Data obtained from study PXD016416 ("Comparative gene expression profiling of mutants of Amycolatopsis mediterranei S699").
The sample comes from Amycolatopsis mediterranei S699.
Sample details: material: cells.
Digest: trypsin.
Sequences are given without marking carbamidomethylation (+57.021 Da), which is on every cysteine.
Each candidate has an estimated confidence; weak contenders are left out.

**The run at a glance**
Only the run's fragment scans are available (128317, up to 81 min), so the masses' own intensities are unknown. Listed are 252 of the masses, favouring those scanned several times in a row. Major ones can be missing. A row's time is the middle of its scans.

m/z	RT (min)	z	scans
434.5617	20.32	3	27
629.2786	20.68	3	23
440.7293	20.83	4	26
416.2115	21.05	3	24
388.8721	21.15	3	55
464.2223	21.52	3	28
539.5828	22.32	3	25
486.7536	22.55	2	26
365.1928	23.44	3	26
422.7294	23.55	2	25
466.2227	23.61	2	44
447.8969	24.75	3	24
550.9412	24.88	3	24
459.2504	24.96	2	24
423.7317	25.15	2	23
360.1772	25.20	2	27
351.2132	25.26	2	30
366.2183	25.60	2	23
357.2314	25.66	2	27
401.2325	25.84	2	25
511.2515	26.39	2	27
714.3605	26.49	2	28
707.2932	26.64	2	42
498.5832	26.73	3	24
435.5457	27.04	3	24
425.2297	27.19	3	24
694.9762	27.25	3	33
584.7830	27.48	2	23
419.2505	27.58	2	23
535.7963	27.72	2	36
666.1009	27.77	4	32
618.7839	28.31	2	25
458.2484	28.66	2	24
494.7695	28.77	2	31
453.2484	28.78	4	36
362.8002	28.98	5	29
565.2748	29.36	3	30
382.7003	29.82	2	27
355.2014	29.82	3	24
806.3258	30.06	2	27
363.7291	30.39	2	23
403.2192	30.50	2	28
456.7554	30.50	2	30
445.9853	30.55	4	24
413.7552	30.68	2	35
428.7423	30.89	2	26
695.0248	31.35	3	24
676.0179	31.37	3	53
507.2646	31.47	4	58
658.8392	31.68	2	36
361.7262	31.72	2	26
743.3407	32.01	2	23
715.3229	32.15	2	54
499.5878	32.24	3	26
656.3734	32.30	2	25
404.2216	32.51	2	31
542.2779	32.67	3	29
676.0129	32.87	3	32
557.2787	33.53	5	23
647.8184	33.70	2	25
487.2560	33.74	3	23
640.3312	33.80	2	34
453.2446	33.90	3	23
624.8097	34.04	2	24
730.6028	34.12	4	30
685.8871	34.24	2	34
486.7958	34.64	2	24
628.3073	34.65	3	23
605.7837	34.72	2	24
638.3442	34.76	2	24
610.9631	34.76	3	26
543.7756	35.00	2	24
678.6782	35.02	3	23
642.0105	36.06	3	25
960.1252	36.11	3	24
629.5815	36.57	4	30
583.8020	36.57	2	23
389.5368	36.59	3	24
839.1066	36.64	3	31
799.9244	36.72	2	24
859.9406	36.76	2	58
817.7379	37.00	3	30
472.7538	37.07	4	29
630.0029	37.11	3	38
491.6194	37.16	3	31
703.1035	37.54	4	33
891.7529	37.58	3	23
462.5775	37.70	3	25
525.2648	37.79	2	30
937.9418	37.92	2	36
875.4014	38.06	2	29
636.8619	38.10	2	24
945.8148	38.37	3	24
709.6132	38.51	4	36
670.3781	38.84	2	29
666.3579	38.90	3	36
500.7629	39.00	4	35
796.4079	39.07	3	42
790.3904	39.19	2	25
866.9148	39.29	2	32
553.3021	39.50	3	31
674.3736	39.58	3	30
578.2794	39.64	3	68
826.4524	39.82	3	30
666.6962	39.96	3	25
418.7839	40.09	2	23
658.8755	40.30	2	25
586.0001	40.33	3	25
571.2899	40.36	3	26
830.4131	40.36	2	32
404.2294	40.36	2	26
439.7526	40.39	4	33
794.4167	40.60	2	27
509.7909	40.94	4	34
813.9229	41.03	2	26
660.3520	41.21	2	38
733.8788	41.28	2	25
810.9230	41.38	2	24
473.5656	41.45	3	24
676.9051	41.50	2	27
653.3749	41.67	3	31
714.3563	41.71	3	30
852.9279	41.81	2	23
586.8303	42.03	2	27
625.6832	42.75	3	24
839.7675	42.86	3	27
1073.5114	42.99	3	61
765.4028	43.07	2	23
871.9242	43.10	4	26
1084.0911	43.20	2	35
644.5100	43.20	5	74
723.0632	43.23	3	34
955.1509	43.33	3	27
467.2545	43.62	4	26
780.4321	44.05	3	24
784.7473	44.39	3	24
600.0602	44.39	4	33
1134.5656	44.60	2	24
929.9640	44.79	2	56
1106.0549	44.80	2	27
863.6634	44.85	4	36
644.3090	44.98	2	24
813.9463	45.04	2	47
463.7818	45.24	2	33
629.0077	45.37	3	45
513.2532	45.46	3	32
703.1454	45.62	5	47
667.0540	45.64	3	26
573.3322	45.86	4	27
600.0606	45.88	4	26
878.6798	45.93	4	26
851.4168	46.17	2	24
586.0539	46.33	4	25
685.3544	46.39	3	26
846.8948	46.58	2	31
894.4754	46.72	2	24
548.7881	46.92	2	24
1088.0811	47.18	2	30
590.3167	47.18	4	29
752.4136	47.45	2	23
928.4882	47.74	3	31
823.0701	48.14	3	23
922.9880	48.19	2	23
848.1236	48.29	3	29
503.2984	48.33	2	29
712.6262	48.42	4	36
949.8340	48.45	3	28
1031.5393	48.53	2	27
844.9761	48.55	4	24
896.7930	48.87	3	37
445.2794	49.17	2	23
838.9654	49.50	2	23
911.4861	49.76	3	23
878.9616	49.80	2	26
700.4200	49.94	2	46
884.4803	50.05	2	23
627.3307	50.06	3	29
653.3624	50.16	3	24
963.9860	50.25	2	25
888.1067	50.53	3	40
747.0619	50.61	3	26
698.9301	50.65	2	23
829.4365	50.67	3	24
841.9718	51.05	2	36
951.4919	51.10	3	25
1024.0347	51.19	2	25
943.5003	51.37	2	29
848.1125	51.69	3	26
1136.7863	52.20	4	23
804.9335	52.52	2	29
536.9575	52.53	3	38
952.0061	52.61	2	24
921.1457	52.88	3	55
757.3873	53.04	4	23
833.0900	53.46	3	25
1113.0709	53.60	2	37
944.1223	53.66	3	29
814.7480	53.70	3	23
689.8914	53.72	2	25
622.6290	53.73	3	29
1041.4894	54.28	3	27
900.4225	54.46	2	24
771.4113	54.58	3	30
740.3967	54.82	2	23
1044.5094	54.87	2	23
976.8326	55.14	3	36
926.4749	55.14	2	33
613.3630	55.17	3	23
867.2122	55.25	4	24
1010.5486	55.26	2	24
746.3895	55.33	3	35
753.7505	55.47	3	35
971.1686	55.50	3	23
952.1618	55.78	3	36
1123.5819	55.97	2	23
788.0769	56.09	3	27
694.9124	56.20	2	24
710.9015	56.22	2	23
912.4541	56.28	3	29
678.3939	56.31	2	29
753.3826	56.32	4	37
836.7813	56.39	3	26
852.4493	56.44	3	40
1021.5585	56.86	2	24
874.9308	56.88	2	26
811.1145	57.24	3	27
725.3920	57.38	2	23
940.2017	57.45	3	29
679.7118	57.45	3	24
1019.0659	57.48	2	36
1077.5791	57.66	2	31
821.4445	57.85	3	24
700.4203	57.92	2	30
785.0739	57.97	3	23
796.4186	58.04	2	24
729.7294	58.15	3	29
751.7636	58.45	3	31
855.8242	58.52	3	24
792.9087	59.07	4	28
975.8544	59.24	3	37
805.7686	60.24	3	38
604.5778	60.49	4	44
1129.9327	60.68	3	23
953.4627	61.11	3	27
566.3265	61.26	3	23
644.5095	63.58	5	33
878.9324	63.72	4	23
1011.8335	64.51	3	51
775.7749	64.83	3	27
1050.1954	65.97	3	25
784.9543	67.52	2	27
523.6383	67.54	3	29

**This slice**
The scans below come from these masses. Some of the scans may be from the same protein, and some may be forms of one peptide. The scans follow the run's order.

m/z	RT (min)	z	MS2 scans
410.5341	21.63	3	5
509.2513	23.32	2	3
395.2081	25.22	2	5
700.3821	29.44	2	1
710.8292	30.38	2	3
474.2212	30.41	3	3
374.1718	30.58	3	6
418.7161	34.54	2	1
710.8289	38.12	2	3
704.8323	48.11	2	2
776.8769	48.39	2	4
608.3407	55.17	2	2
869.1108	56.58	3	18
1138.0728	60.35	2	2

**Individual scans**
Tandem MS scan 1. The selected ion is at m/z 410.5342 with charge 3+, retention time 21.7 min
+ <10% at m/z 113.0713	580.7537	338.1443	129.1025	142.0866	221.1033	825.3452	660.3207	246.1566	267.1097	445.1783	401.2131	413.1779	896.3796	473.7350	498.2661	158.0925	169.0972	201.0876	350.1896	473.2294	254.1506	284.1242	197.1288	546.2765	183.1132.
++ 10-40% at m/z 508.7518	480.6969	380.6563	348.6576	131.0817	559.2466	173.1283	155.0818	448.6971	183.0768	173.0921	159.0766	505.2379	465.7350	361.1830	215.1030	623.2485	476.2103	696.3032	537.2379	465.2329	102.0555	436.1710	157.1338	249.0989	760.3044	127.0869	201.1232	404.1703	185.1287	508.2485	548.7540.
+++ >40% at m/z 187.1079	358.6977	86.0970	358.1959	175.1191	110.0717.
Labelled peaks: nothing assigned
Hits: no peptide assigned

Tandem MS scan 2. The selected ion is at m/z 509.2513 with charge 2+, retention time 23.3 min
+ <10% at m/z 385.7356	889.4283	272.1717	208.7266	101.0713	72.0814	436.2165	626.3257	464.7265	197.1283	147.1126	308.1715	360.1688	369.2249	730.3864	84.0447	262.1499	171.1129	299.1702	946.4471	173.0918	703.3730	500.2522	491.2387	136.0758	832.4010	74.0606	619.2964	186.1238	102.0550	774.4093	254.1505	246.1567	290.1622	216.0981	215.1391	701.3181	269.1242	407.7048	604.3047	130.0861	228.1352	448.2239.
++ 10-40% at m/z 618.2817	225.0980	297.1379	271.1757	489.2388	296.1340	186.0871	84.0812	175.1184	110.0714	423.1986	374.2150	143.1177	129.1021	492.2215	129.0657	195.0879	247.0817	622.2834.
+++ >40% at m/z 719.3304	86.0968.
Labelled peaks: 175.12 y1+ +R; 246.16 y2+ +A; 374.22 y3+ +Q; 489.24 y4+ +D; 618.28 y5+ +E; 719.33 y6+ +T; 360.17 y6++; 889.43 y8+ +GL; 946.45 y9+ +G; 129.07 b2+ +AG; 186.09 b3+ +G; 299.17 b4+ +L; 701.32 y6-H2O+; 407.70 y7-H2O++; 436.22 y8-H2O++; 464.73 y9-H2O++; 101.07 a2+; 271.18 a4+; 500.25 prec-H2O++; 143.12 internal GL-CO; 171.11 internal GL; 197.13 internal LT-H2O; 215.14 internal LT; 228.14 internal GGL; 74.06 imm(T); 84.04 imm(E-H2O); 86.10 imm(L/I); 102.06 imm(E)
Hits:
- AGGLTEDQAR - high, 99%
From: Mini-circle protein (RAM_14990, A0A9R0U8A9)

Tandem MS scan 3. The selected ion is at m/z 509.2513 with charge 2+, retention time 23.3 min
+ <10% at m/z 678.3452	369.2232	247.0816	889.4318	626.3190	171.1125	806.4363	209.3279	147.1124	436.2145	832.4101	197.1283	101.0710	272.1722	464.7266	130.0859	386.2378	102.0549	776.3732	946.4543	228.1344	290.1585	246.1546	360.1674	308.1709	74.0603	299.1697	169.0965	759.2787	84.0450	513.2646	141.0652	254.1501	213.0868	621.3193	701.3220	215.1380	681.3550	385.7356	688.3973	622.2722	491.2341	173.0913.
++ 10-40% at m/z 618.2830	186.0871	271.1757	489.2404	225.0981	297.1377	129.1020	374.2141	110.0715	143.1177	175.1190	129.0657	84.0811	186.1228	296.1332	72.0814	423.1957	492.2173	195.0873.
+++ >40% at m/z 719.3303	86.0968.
The same precursor as scan 2 and at about the same time. The peaks in common include that scan's y2+, y3+, y4+, y5+, y6+, y6++, y8+ and y9+.
Labelled peaks: 175.12 y1+ +R; 246.15 y2+ +A; 374.21 y3+ +Q; 489.24 y4+ +D; 618.28 y5+ +E; 719.33 y6+ +T; 360.17 y6++; 832.41 y7+ +L; 889.43 y8+ +G; 946.45 y9+ +G; 129.07 b2+ +AG; 186.09 b3+ +G; 299.17 b4+ +L; 701.32 y6-H2O+; 436.21 y8-H2O++; 464.73 y9-H2O++; 101.07 a2+; 271.18 a4+; 143.12 internal GL-CO; 171.11 internal GL; 197.13 internal LT-H2O; 215.14 internal LT; 228.13 internal GGL; 74.06 imm(T); 84.05 imm(E-H2O); 86.10 imm(L/I); 102.05 imm(E)
Hits:
- AGGLTEDQAR - high, 99%
From: Mini-circle protein (RAM_14990, A0A9R0U8A9)

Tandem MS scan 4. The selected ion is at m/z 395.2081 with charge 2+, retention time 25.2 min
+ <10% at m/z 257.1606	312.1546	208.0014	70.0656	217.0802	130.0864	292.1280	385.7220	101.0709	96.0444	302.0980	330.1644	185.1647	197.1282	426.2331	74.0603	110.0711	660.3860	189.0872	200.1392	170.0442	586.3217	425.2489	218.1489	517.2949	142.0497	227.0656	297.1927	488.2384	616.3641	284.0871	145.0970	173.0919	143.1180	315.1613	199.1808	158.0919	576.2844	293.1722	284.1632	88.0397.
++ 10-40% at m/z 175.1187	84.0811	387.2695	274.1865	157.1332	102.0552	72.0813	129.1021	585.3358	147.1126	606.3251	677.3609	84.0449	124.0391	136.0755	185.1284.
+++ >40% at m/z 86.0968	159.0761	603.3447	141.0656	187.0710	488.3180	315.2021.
Labelled peaks: 175.12 y1+ +R; 274.19 y2+ +V; 387.27 y3+ +L; 488.32 y4+ +T; 603.34 y5+ +D; 187.07 b2+ +GE; 302.10 b3+ +D; 158.09 y1-NH3+; 257.16 y2-NH3+; 585.34 y5-H2O+; 586.32 y5-NH3+; 293.17 y5-H2O++; 284.09 b3-H2O+; 159.08 a2+; 189.09 internal DT-CO; 217.08 internal DT; 312.15 internal DTL-H2O; 330.16 internal DTL; 72.08 imm(V); 74.06 imm(T); 84.04 imm(E-H2O); 86.10 imm(L/I); 88.04 imm(D); 102.06 imm(E)
Hits:
- GEDTLVR - high, 99%
From: Glycine cleavage system H protein (gcvH, A0A9R0UAE3)

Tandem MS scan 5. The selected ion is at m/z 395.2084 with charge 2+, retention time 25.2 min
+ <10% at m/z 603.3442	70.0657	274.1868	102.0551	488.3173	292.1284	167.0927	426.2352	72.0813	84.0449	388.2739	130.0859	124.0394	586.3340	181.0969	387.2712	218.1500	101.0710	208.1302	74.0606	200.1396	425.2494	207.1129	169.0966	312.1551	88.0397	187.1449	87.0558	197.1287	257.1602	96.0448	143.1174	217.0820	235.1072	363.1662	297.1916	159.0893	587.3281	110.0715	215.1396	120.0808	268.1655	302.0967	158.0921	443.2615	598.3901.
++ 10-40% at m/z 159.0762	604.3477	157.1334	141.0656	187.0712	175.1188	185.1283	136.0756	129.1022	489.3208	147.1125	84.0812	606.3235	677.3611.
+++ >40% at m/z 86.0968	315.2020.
The same precursor as scan 4 and at about the same time. The peaks in common include that scan's b2+, b3+, y1+, y2+, y3+, y4+ and y5+.
Labelled peaks: 175.12 y1+ +R; 274.19 y2+ +V; 387.27 y3+ +L; 488.32 y4+ +T; 603.34 y5+ +D; 187.07 b2+ +GE; 302.10 b3+ +D; 158.09 y1-NH3+; 257.16 y2-NH3+; 159.08 a2+; 72.08 imm(V); 74.06 imm(T); 84.04 imm(E-H2O); 86.10 imm(L/I); 88.04 imm(D); 102.06 imm(E)
Hits:
- GEDTLVR - high, 98%
From: Glycine cleavage system H protein (gcvH, A0A9R0UAE3)
Likely interfering peptide: LAYQPAK, 2+, precursor 395.73. Ions: 147.11 y1+; 185.13 b2+; 218.15 y2+; 315.20 y3+; 443.26 y4+; 606.32 y5+; 677.36 y6+

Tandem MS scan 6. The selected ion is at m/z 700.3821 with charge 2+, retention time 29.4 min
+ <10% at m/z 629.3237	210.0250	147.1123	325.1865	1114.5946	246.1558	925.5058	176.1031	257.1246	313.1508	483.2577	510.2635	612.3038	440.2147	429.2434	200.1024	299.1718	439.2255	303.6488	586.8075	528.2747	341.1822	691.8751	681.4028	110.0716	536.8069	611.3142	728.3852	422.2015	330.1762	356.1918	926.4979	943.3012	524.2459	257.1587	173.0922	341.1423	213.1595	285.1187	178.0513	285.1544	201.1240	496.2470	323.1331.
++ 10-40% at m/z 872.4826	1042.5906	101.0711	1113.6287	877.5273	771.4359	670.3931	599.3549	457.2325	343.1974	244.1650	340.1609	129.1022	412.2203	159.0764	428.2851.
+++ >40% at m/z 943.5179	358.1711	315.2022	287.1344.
Labelled peaks: 147.11 y1+ +K; 315.20 y3+ +PA; 428.29 y4+ +L; 599.35 y6+ +GN; 670.39 y7+ +A; 771.44 y8+ +T; 872.48 y9+ +T; 943.52 y10+ +A; 1042.59 y11+ +V; 1113.63 y12+ +A; 159.08 b2+ +TG; 287.13 b3+ +Q; 358.17 b4+ +A; 528.27 b6+ +VA; 629.32 b7+ +T; 129.10 y1-H2O+; 201.12 y2-NH3+; 925.51 y10-H2O+; 926.50 y10-NH3+; 340.16 b4-H2O+; 341.14 b4-NH3+; 439.23 b5-H2O+; 440.21 b5-NH3+; 510.26 b6-H2O+; 611.31 b7-H2O+; 612.30 b7-NH3+; 330.18 a4+; 691.88 prec-NH3++; 173.09 internal AT; 200.10 internal QA; 257.12 internal GQA; 285.15 internal GNL; 299.17 internal QAV; 325.19 internal NLP; 343.20 internal AVAT; 356.19 internal GQAV; 101.07 imm(Q)
Hits:
- TGQAVATTAGNLPAK - high, 99%
From: Macro domain-containing protein (RAM_39425, A0A9R0P503)

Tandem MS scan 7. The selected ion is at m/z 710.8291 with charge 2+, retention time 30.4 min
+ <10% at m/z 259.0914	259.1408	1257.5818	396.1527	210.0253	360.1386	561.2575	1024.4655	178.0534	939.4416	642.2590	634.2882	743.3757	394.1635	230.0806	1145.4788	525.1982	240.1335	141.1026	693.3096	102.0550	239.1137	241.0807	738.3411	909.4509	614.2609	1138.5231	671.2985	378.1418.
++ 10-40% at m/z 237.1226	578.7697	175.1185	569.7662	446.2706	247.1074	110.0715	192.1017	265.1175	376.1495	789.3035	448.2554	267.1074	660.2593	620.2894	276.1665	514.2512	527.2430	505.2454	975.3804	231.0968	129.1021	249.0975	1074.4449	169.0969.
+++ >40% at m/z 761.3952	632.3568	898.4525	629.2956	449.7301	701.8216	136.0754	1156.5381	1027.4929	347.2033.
Labelled peaks: 175.12 y1+ +R; 276.17 y2+ +T; 347.20 y3+ +A; 446.27 y4+ +V; 632.36 y5+ +W; 761.40 y6+ +E; 898.45 y7+ +H; 449.73 y7++; 1027.49 y8+ +E; 514.25 y8++; 1156.54 y9+ +E; 578.77 y9++; 1257.58 y10+ +T; 629.30 y10++; 265.12 b2+ +YT; 394.16 b3+ +E; 660.26 b5+ +EH; 789.30 b6+ +E; 975.38 b7+ +W; 1074.44 b8+ +V; 1145.48 b9+ +A; 259.14 y2-NH3+; 743.38 y6-H2O+; 505.25 y8-H2O++; 1138.52 y9-H2O+; 569.77 y9-H2O++; 620.29 y10-H2O++; 247.11 b2-H2O+; 376.15 b3-H2O+; 237.12 a2+; 701.82 prec-H2O++; 231.10 internal TE; 239.11 internal EH-CO; 241.08 internal EE-H2O; 249.10 internal EH-H2O; 259.09 internal EE; 267.11 internal EH; 360.14 internal TEE; 378.14 internal EEH-H2O; 396.15 internal EEH; 102.06 imm(E); 110.07 imm(H); 136.08 imm(Y)
Hits:
- YTEEHEWVATR - high, 99%
From: Glycine cleavage system H protein (gcvH, A0A9R0UAE3)

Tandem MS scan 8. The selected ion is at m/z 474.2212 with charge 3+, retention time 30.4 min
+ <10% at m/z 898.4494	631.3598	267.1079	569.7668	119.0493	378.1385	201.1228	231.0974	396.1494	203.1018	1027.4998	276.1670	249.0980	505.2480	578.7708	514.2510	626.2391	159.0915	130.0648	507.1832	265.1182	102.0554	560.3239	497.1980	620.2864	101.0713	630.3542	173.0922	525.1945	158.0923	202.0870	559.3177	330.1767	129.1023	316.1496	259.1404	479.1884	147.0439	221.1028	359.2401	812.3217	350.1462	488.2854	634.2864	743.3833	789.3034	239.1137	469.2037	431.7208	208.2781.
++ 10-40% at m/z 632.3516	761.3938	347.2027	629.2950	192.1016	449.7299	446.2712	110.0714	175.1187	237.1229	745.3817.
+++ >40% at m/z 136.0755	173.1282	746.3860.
The same neutral mass as scan 7, at another charge and at about the same time. Shared peaks include that scan's y5+, y6+, y7+, y7++, y8+, y8++, y9++ and y10++.
Labelled peaks: 175.12 y1+ +R; 276.17 y2+ +T; 347.20 y3+ +A; 446.27 y4+ +V; 632.35 y5+ +W; 761.39 y6+ +E; 898.45 y7+ +H; 449.73 y7++; 1027.50 y8+ +E; 514.25 y8++; 578.77 y9++ +E; 629.30 y10++ +T; 265.12 b2+ +YT; 789.30 b6+; 158.09 y1-NH3+; 259.14 y2-NH3+; 330.18 y3-NH3+; 743.38 y6-H2O+; 505.25 y8-H2O++; 569.77 y9-H2O++; 620.29 y10-H2O++; 479.19 b7-H2O++; 237.12 a2+; 173.09 internal AT; 203.10 internal TE-CO; 231.10 internal TE; 239.11 internal EH-CO; 249.10 internal EH-H2O; 267.11 internal EH; 378.14 internal EEH-H2O; 396.15 internal EEH; 497.20 internal TEEH; 525.19 internal EEHE; 102.06 imm(E); 110.07 imm(H); 136.08 imm(Y); 159.09 imm(W)
Hits:
- YTEEHEWVATR - high, 99%
From: Glycine cleavage system H protein (gcvH, A0A9R0UAE3)
Likely interfering peptide: TVDAAEALR, 2+, precursor 473.25. Ions: 201.12 b2+; 316.15 b3+; 359.24 y3+; 488.29 y4+; 559.32 y5+; 630.35 y6+; 745.38 y7+

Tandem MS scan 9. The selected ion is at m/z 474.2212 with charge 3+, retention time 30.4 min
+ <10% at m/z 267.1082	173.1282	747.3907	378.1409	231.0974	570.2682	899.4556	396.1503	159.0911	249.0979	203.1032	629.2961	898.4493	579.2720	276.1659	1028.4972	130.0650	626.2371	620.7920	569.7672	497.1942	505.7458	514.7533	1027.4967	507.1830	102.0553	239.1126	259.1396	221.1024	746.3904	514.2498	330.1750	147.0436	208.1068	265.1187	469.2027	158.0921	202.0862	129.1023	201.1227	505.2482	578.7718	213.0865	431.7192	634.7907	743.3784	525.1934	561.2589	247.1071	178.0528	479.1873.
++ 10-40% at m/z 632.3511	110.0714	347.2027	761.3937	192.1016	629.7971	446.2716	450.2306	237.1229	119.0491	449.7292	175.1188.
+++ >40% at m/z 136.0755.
Same precursor as scan 8 and at about the same time. The peaks in common include scan 8's y5+, y6+, y7+, y7++, y8+, y8++, y9++ and y10++.
Labelled peaks: 175.12 y1+ +R; 276.17 y2+ +T; 347.20 y3+ +A; 446.27 y4+ +V; 632.35 y5+ +W; 761.39 y6+ +E; 898.45 y7+ +H; 449.73 y7++; 1027.50 y8+ +E; 514.25 y8++; 578.77 y9++ +E; 629.30 y10++ +T; 265.12 b2+ +YT; 158.09 y1-NH3+; 259.14 y2-NH3+; 330.18 y3-NH3+; 743.38 y6-H2O+; 505.25 y8-H2O++; 569.77 y9-H2O++; 247.11 b2-H2O+; 479.19 b7-H2O++; 237.12 a2+; 203.10 internal TE-CO; 213.09 internal TE-H2O; 231.10 internal TE; 239.11 internal EH-CO; 249.10 internal EH-H2O; 267.11 internal EH; 378.14 internal EEH-H2O; 396.15 internal EEH; 525.19 internal EEHE; 102.06 imm(E); 110.07 imm(H); 136.08 imm(Y); 159.09 imm(W); 514.75 y8++ isotope
Hits:
- YTEEHEWVATR - high, 99%
From: Glycine cleavage system H protein (gcvH, A0A9R0UAE3)

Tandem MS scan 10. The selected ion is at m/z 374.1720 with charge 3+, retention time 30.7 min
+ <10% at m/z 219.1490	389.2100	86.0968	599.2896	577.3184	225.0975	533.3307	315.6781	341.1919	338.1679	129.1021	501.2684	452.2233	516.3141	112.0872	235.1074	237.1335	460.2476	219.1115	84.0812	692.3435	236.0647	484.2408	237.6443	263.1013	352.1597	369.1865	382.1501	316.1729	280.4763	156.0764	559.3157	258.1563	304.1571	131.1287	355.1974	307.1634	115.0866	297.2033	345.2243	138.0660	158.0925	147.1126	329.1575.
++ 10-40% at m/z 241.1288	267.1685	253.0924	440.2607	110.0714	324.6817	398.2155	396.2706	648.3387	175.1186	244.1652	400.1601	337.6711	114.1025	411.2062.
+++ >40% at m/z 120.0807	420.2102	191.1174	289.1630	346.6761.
Labelled peaks: nothing assigned
Hits: no peptide assigned

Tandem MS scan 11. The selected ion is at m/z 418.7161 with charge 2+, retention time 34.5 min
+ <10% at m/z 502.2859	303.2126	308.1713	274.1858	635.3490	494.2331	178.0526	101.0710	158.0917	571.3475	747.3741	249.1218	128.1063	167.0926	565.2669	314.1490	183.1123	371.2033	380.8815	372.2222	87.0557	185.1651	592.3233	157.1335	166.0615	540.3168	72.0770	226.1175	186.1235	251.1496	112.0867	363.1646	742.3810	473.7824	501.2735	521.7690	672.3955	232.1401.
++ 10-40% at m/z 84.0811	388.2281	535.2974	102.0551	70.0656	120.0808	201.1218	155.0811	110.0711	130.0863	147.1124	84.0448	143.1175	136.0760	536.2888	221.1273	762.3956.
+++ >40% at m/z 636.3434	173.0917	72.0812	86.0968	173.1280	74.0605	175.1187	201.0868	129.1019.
Labelled peaks: 175.12 y1+ +R; 274.19 y2+ +V; 388.23 y3+ +N; 535.30 y4+ +F; 636.34 y5+ +T; 201.09 b2+ +AE; 158.09 y1-NH3+; 371.20 y3-NH3+; 747.37 y6-H2O+; 173.09 a2+; 221.13 internal TF-CO; 249.12 internal TF; 363.16 internal TFN; 72.08 imm(V); 74.06 imm(T); 84.04 imm(E-H2O); 87.06 imm(N); 102.06 imm(E); 112.09 imm(R-NH3); 120.08 imm(F)
Hits:
- AETFNVR - high, 99%
From: Mini-circle protein (RAM_14990, A0A9R0U8A9)

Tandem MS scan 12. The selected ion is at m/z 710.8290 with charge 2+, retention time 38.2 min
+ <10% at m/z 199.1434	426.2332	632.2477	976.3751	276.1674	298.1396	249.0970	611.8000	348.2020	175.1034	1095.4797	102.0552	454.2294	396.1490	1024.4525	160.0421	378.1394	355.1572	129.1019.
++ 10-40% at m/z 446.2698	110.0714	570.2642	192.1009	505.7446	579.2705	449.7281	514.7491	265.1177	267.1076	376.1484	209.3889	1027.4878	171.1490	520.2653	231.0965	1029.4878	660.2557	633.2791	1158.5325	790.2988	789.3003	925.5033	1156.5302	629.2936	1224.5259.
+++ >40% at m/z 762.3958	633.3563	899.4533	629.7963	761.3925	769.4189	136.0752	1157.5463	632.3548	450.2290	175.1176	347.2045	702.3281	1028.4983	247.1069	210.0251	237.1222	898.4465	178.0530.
The same precursor as scan 7, but 8 min later. Recurring here: scan 7's y4+, y5+, y6+, y7+, y7++, y8+, y9+ and y10++.
Labelled peaks: 175.12 y1+ +R; 276.17 y2+ +T; 347.20 y3+ +A; 446.27 y4+ +V; 632.35 y5+ +W; 761.39 y6+ +E; 898.45 y7+ +H; 449.73 y7++; 1027.49 y8+ +E; 1156.53 y9+ +E; 629.29 y10++ +T; 265.12 b2+ +YT; 660.26 b5+ +EEH; 789.30 b6+ +E; 505.74 y8-NH3++; 570.26 y9-NH3++; 247.11 b2-H2O+; 376.15 b3-H2O+; 237.12 a2+; 231.10 internal TE; 249.10 internal EH-H2O; 267.11 internal EH; 378.14 internal EEH-H2O; 396.15 internal EEH; 102.06 imm(E); 110.07 imm(H); 136.08 imm(Y); 790.30 b6+ isotope
Hits:
- YTEEHEWVATR - high, 99%
From: Glycine cleavage system H protein (gcvH, A0A9R0UAE3)

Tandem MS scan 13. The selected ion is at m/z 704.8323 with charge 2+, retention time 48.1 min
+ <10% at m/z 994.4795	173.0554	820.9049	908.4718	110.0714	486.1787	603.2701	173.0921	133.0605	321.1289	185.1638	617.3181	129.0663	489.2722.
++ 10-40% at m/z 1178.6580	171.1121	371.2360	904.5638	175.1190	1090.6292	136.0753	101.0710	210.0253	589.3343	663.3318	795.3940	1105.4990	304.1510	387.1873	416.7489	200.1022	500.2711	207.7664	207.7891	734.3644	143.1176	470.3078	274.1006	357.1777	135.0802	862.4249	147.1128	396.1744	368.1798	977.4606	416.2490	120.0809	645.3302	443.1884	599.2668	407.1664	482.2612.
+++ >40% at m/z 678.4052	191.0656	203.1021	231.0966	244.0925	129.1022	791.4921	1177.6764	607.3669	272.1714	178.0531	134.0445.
Labelled peaks: 134.04 y1+ +D; 191.07 y2+ +G; 304.15 y3+ +L; 371.24 b4+; 500.27 b5+ +E; 663.33 b6+ +Y; 734.36 b7+ +A; 862.42 b8+ +Q; 977.46 b9+ +D; 1105.50 b10+ +Q; 173.06 y2-H2O+; 482.26 b5-H2O+; 645.33 b6-H2O+; 129.10 a2+; 357.18 internal DQL; 443.19 internal AQDQ; 101.07 imm(Q); 136.08 imm(Y)
Hits:
- VGITEYAQDQLGD - high, 99%
From: Glycine cleavage system H protein (gcvH, A0A9R0UAE3)

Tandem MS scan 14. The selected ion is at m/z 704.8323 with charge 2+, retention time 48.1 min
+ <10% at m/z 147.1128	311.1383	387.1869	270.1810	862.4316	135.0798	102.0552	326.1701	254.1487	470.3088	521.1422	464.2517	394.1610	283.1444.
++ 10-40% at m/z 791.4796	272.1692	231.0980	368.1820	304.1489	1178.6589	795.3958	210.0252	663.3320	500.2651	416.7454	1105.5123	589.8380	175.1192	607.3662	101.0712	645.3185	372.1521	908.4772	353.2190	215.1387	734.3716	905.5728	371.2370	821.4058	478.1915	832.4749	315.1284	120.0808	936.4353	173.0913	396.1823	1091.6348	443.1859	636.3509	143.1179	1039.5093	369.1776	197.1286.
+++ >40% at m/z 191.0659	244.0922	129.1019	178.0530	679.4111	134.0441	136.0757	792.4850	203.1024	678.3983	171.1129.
The same precursor as scan 13 and at about the same time. Recurring here: that scan's b5+, b6+, b7+, b8+, b10+, y1+, y2+ and y3+.
Labelled peaks: 134.04 y1+ +D; 191.07 y2+ +G; 304.15 y3+ +L; 270.18 b3+ +VGI; 500.27 b5+ +TE; 663.33 b6+ +Y; 734.37 b7+ +A; 862.43 b8+ +Q; 1105.51 b10+ +DQ; 353.22 b4-H2O+; 645.32 b6-H2O+; 129.10 a2+; 315.13 internal AQD; 372.15 internal QDQ; 394.16 internal TEY; 443.19 internal AQDQ; 478.19 internal YAQD; 101.07 imm(Q); 102.06 imm(E); 136.08 imm(Y)
Hits:
- VGITEYAQDQLGD - high, 99%
From: Glycine cleavage system H protein (gcvH, A0A9R0UAE3)

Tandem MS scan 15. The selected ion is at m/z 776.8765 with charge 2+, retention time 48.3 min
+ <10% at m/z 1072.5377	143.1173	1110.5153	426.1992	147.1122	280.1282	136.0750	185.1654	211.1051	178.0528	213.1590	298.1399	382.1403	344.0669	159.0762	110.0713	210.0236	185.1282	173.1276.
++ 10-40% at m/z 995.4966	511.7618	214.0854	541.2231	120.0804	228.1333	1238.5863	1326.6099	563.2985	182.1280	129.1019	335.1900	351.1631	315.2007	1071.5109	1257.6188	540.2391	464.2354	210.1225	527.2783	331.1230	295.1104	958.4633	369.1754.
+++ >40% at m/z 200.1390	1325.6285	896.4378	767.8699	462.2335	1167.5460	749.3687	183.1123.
Labelled peaks: 147.11 y1+ +K; 335.19 y3+ +ST; 464.24 y4+ +E; 563.30 y5+ +V; 749.37 y7+ +GE; 896.44 y8+ +F; 995.50 y9+ +V; 1110.52 y10+ +D; 1167.55 y11+ +G; 1238.59 y12+ +A; 1325.63 y13+ +S; 228.13 b2+ +QV; 129.10 y1-H2O+; 210.12 b2-H2O+; 211.11 b2-NH3+; 298.14 b3-NH3+; 369.18 b4-NH3+; 426.20 b5-NH3+; 540.24 b6-H2O+; 541.22 b6-NH3+; 1071.51 b11-H2O+; 200.14 a2+; 767.87 prec-H2O++; 159.08 internal SA; 331.12 internal SAGD; 120.08 imm(F)
Hits:
- QVSAGDVFGEVESTK - high, 99%
From: Glycine cleavage system H protein (gcvH, A0A9R0UAE3)

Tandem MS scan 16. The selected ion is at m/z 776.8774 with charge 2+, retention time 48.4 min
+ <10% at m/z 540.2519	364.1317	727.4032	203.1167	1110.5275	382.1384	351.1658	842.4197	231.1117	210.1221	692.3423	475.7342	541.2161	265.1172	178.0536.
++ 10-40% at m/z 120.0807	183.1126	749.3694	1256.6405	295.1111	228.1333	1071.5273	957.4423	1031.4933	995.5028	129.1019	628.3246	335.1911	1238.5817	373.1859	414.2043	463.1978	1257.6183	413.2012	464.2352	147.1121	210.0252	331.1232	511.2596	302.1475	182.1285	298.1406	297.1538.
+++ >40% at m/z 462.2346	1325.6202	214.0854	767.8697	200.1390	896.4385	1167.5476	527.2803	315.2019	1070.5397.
Same precursor as scan 15 and at about the same time. Shared peaks include scan 15's y4+, y7+, y8+, y9+, y10+, y11+, y12+ and y13+.
Labelled peaks: 147.11 y1+ +K; 335.19 y3+ +ST; 464.24 y4+ +E; 692.34 y6+ +EV; 749.37 y7+ +G; 896.44 y8+ +F; 995.50 y9+ +V; 1110.53 y10+ +D; 1167.55 y11+ +G; 1238.58 y12+ +A; 1325.62 y13+ +S; 228.13 b2+ +QV; 129.10 y1-H2O+; 210.12 b2-H2O+; 297.15 b3-H2O+; 298.14 b3-NH3+; 541.22 b6-NH3+; 200.14 a2+; 767.87 prec-H2O++; 331.12 internal SAGD; 120.08 imm(F)
Hits:
- QVSAGDVFGEVESTK - high, 99%
From: Glycine cleavage system H protein (gcvH, A0A9R0UAE3)
Likely interfering peptide: FM(ox)SVIDDVTPDPAK, 2+, precursor 775.88. Ions: 295.11 b2+; 315.20 y3+; 382.14 b3+; 527.28 y5+; 628.32 y6+; 842.42 y8+; 957.44 y9+; 1070.54 y10+; 1256.64 y12+

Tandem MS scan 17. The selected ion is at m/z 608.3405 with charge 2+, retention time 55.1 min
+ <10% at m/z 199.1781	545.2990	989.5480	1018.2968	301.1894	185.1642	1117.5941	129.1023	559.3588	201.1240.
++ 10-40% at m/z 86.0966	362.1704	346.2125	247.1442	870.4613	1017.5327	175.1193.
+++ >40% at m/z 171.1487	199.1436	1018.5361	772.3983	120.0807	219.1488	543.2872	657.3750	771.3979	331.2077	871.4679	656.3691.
Labelled peaks: 175.12 y1+ +R; 331.21 y3+ +VG; 543.29 y5+ +PD; 656.37 y6+ +L; 771.40 y7+ +D; 870.46 y8+ +V; 1017.53 y9+ +F; 199.14 b2+ +VV; 346.21 b3+ +F; 171.15 a2+; 219.15 internal VF-CO; 247.14 internal VF; 362.17 internal FVD; 86.10 imm(L/I); 120.08 imm(F)
Hits:
- VVFVDLPDVGR - high, 99%
From: Glycine cleavage system H protein (gcvH, A0A9R0UAE3)

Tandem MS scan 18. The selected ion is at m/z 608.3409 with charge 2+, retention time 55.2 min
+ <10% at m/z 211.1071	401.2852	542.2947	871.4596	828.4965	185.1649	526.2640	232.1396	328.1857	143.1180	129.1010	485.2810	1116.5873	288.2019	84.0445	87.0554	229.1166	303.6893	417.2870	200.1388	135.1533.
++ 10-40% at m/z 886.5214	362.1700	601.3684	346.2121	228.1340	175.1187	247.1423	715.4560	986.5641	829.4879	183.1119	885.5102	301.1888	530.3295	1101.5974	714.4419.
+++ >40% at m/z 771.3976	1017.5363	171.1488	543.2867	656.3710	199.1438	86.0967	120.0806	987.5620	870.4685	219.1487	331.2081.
The same precursor as scan 17 and at about the same time. The peaks in common include scan 17's b3+, y1+, y3+, y5+, y6+, y7+, y8+ and y9+.
Labelled peaks: 175.12 y1+ +R; 232.14 y2+ +G; 331.21 y3+ +V; 543.29 y5+ +PD; 656.37 y6+ +L; 771.40 y7+ +D; 870.47 y8+ +V; 1017.54 y9+ +F; 199.14 b2+ +VV; 346.21 b3+ +F; 526.26 y5-NH3+; 542.29 b5-H2O+; 171.15 a2+; 219.15 internal VF-CO; 229.12 internal DL; 247.14 internal VF; 328.19 internal VDL; 362.17 internal FVD; 86.10 imm(L/I); 120.08 imm(F)
Hits:
- VVFVDLPDVGR - high, 99%
From: Glycine cleavage system H protein (gcvH, A0A9R0UAE3)

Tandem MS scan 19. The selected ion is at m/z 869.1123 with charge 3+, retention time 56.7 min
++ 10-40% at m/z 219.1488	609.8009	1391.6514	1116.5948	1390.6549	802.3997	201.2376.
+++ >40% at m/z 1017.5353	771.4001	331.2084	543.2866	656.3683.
Against scan 18, the neutral mass is about 1389.65 Da heavier. Recurring here: that scan's y3+, y5+, y6+, y7+ and y9+.
Labelled peaks: 331.21 y3+ +VGR; 543.29 y5+ +PD; 656.37 y6+ +L; 771.40 y7+ +D; 1017.54 y9+ +FV; 1116.59 y10+ +V; 1390.65 b13+; 1391.65 b13+ isotope
Hits:
- VGITEYAQDQLGDVVFVDLPDVGR - fairly high, 90%
From: Glycine cleavage system H protein (gcvH, A0A9R0UAE3)

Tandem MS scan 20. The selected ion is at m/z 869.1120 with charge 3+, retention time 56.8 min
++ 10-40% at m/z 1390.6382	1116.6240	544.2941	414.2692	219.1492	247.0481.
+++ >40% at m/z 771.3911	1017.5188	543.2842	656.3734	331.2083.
Same precursor as scan 19 and at about the same time. The peaks in common include scan 19's b13+, y3+, y5+, y6+, y7+ and y9+.
Labelled peaks: 331.21 y3+ +VGR; 543.28 y5+ +PD; 656.37 y6+ +L; 771.39 y7+ +D; 1017.52 y9+ +FV; 1116.62 y10+ +V; 1390.64 b13+
Hits:
- VGITEYAQDQLGDVVFVDLPDVGR - fairly high, 90%
From: Glycine cleavage system H protein (gcvH, A0A9R0UAE3)

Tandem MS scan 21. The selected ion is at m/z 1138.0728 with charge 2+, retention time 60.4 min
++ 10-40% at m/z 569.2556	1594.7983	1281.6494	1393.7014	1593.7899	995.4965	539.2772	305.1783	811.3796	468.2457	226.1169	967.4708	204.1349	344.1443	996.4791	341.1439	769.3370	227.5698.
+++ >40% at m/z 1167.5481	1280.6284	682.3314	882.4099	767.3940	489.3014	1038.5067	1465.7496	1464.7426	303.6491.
Labelled peaks: 204.13 y2+ +KG; 305.18 y3+ +T; 489.30 y5+ +AL; 767.39 y7+ +YD; 967.47 y9+ +EA; 1038.51 y10+ +A; 1167.55 y11+ +E; 1280.63 y12+ +L; 1393.70 y13+ +L; 1464.74 y14+ +A; 1593.79 y15+ +E; 344.14 b3+ +LDD; 569.26 b6+ +PAG; 682.33 b7+ +L; 811.38 b8+ +E; 882.41 b9+ +A; 995.50 b10+ +L; 226.12 internal PAG; 341.14 internal DPAG; 468.25 internal PAGLE; 539.28 internal PAGLEA; 1465.75 y14+ isotope; 1594.80 y15+ isotope
Hits:
- LDDPAGLEALLEAEAYDALTKG - high, 99%
From: Glycine cleavage system H protein (gcvH, A0A9R0UAE3)

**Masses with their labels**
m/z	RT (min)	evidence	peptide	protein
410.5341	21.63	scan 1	no label	-
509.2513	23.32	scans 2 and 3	AGGLTEDQAR	Mini-circle protein (A0A9R0U8A9)
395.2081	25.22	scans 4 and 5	GEDTLVR	gcvH
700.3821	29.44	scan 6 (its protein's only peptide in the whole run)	TGQAVATTAGNLPAK	Macro domain-containing protein (A0A9R0P503) (rests on one peptide)
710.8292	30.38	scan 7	YTEEHEWVATR	gcvH
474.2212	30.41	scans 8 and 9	YTEEHEWVATR	gcvH
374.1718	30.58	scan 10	no label	-
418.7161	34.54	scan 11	AETFNVR	Mini-circle protein (A0A9R0U8A9)
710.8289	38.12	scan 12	YTEEHEWVATR	gcvH
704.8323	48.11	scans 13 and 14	VGITEYAQDQLGD	gcvH
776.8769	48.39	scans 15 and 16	QVSAGDVFGEVESTK	gcvH
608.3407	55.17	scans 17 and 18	VVFVDLPDVGR	gcvH
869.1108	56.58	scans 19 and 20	VGITEYAQDQLGDVVFVDLPDVGR	gcvH
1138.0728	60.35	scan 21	LDDPAGLEALLEAEAYDALTKG	gcvH

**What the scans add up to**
- Scans 2, 3 and 11: 2 peptides of Mini-circle protein (RAM_14990, A0A9R0U8A9). These scans cover residues 35-44 and 132-138 of its 168 residues.
- Scans 4, 5, 7, 8, 9, 12, 13, 14, 15, 16, 17, 18, 19, 20 and 21: 7 peptides of Glycine cleavage system H protein (gcvH, A0A9R0UAE3). These scans cover residues 9-65 and 107-128 of its 128 residues.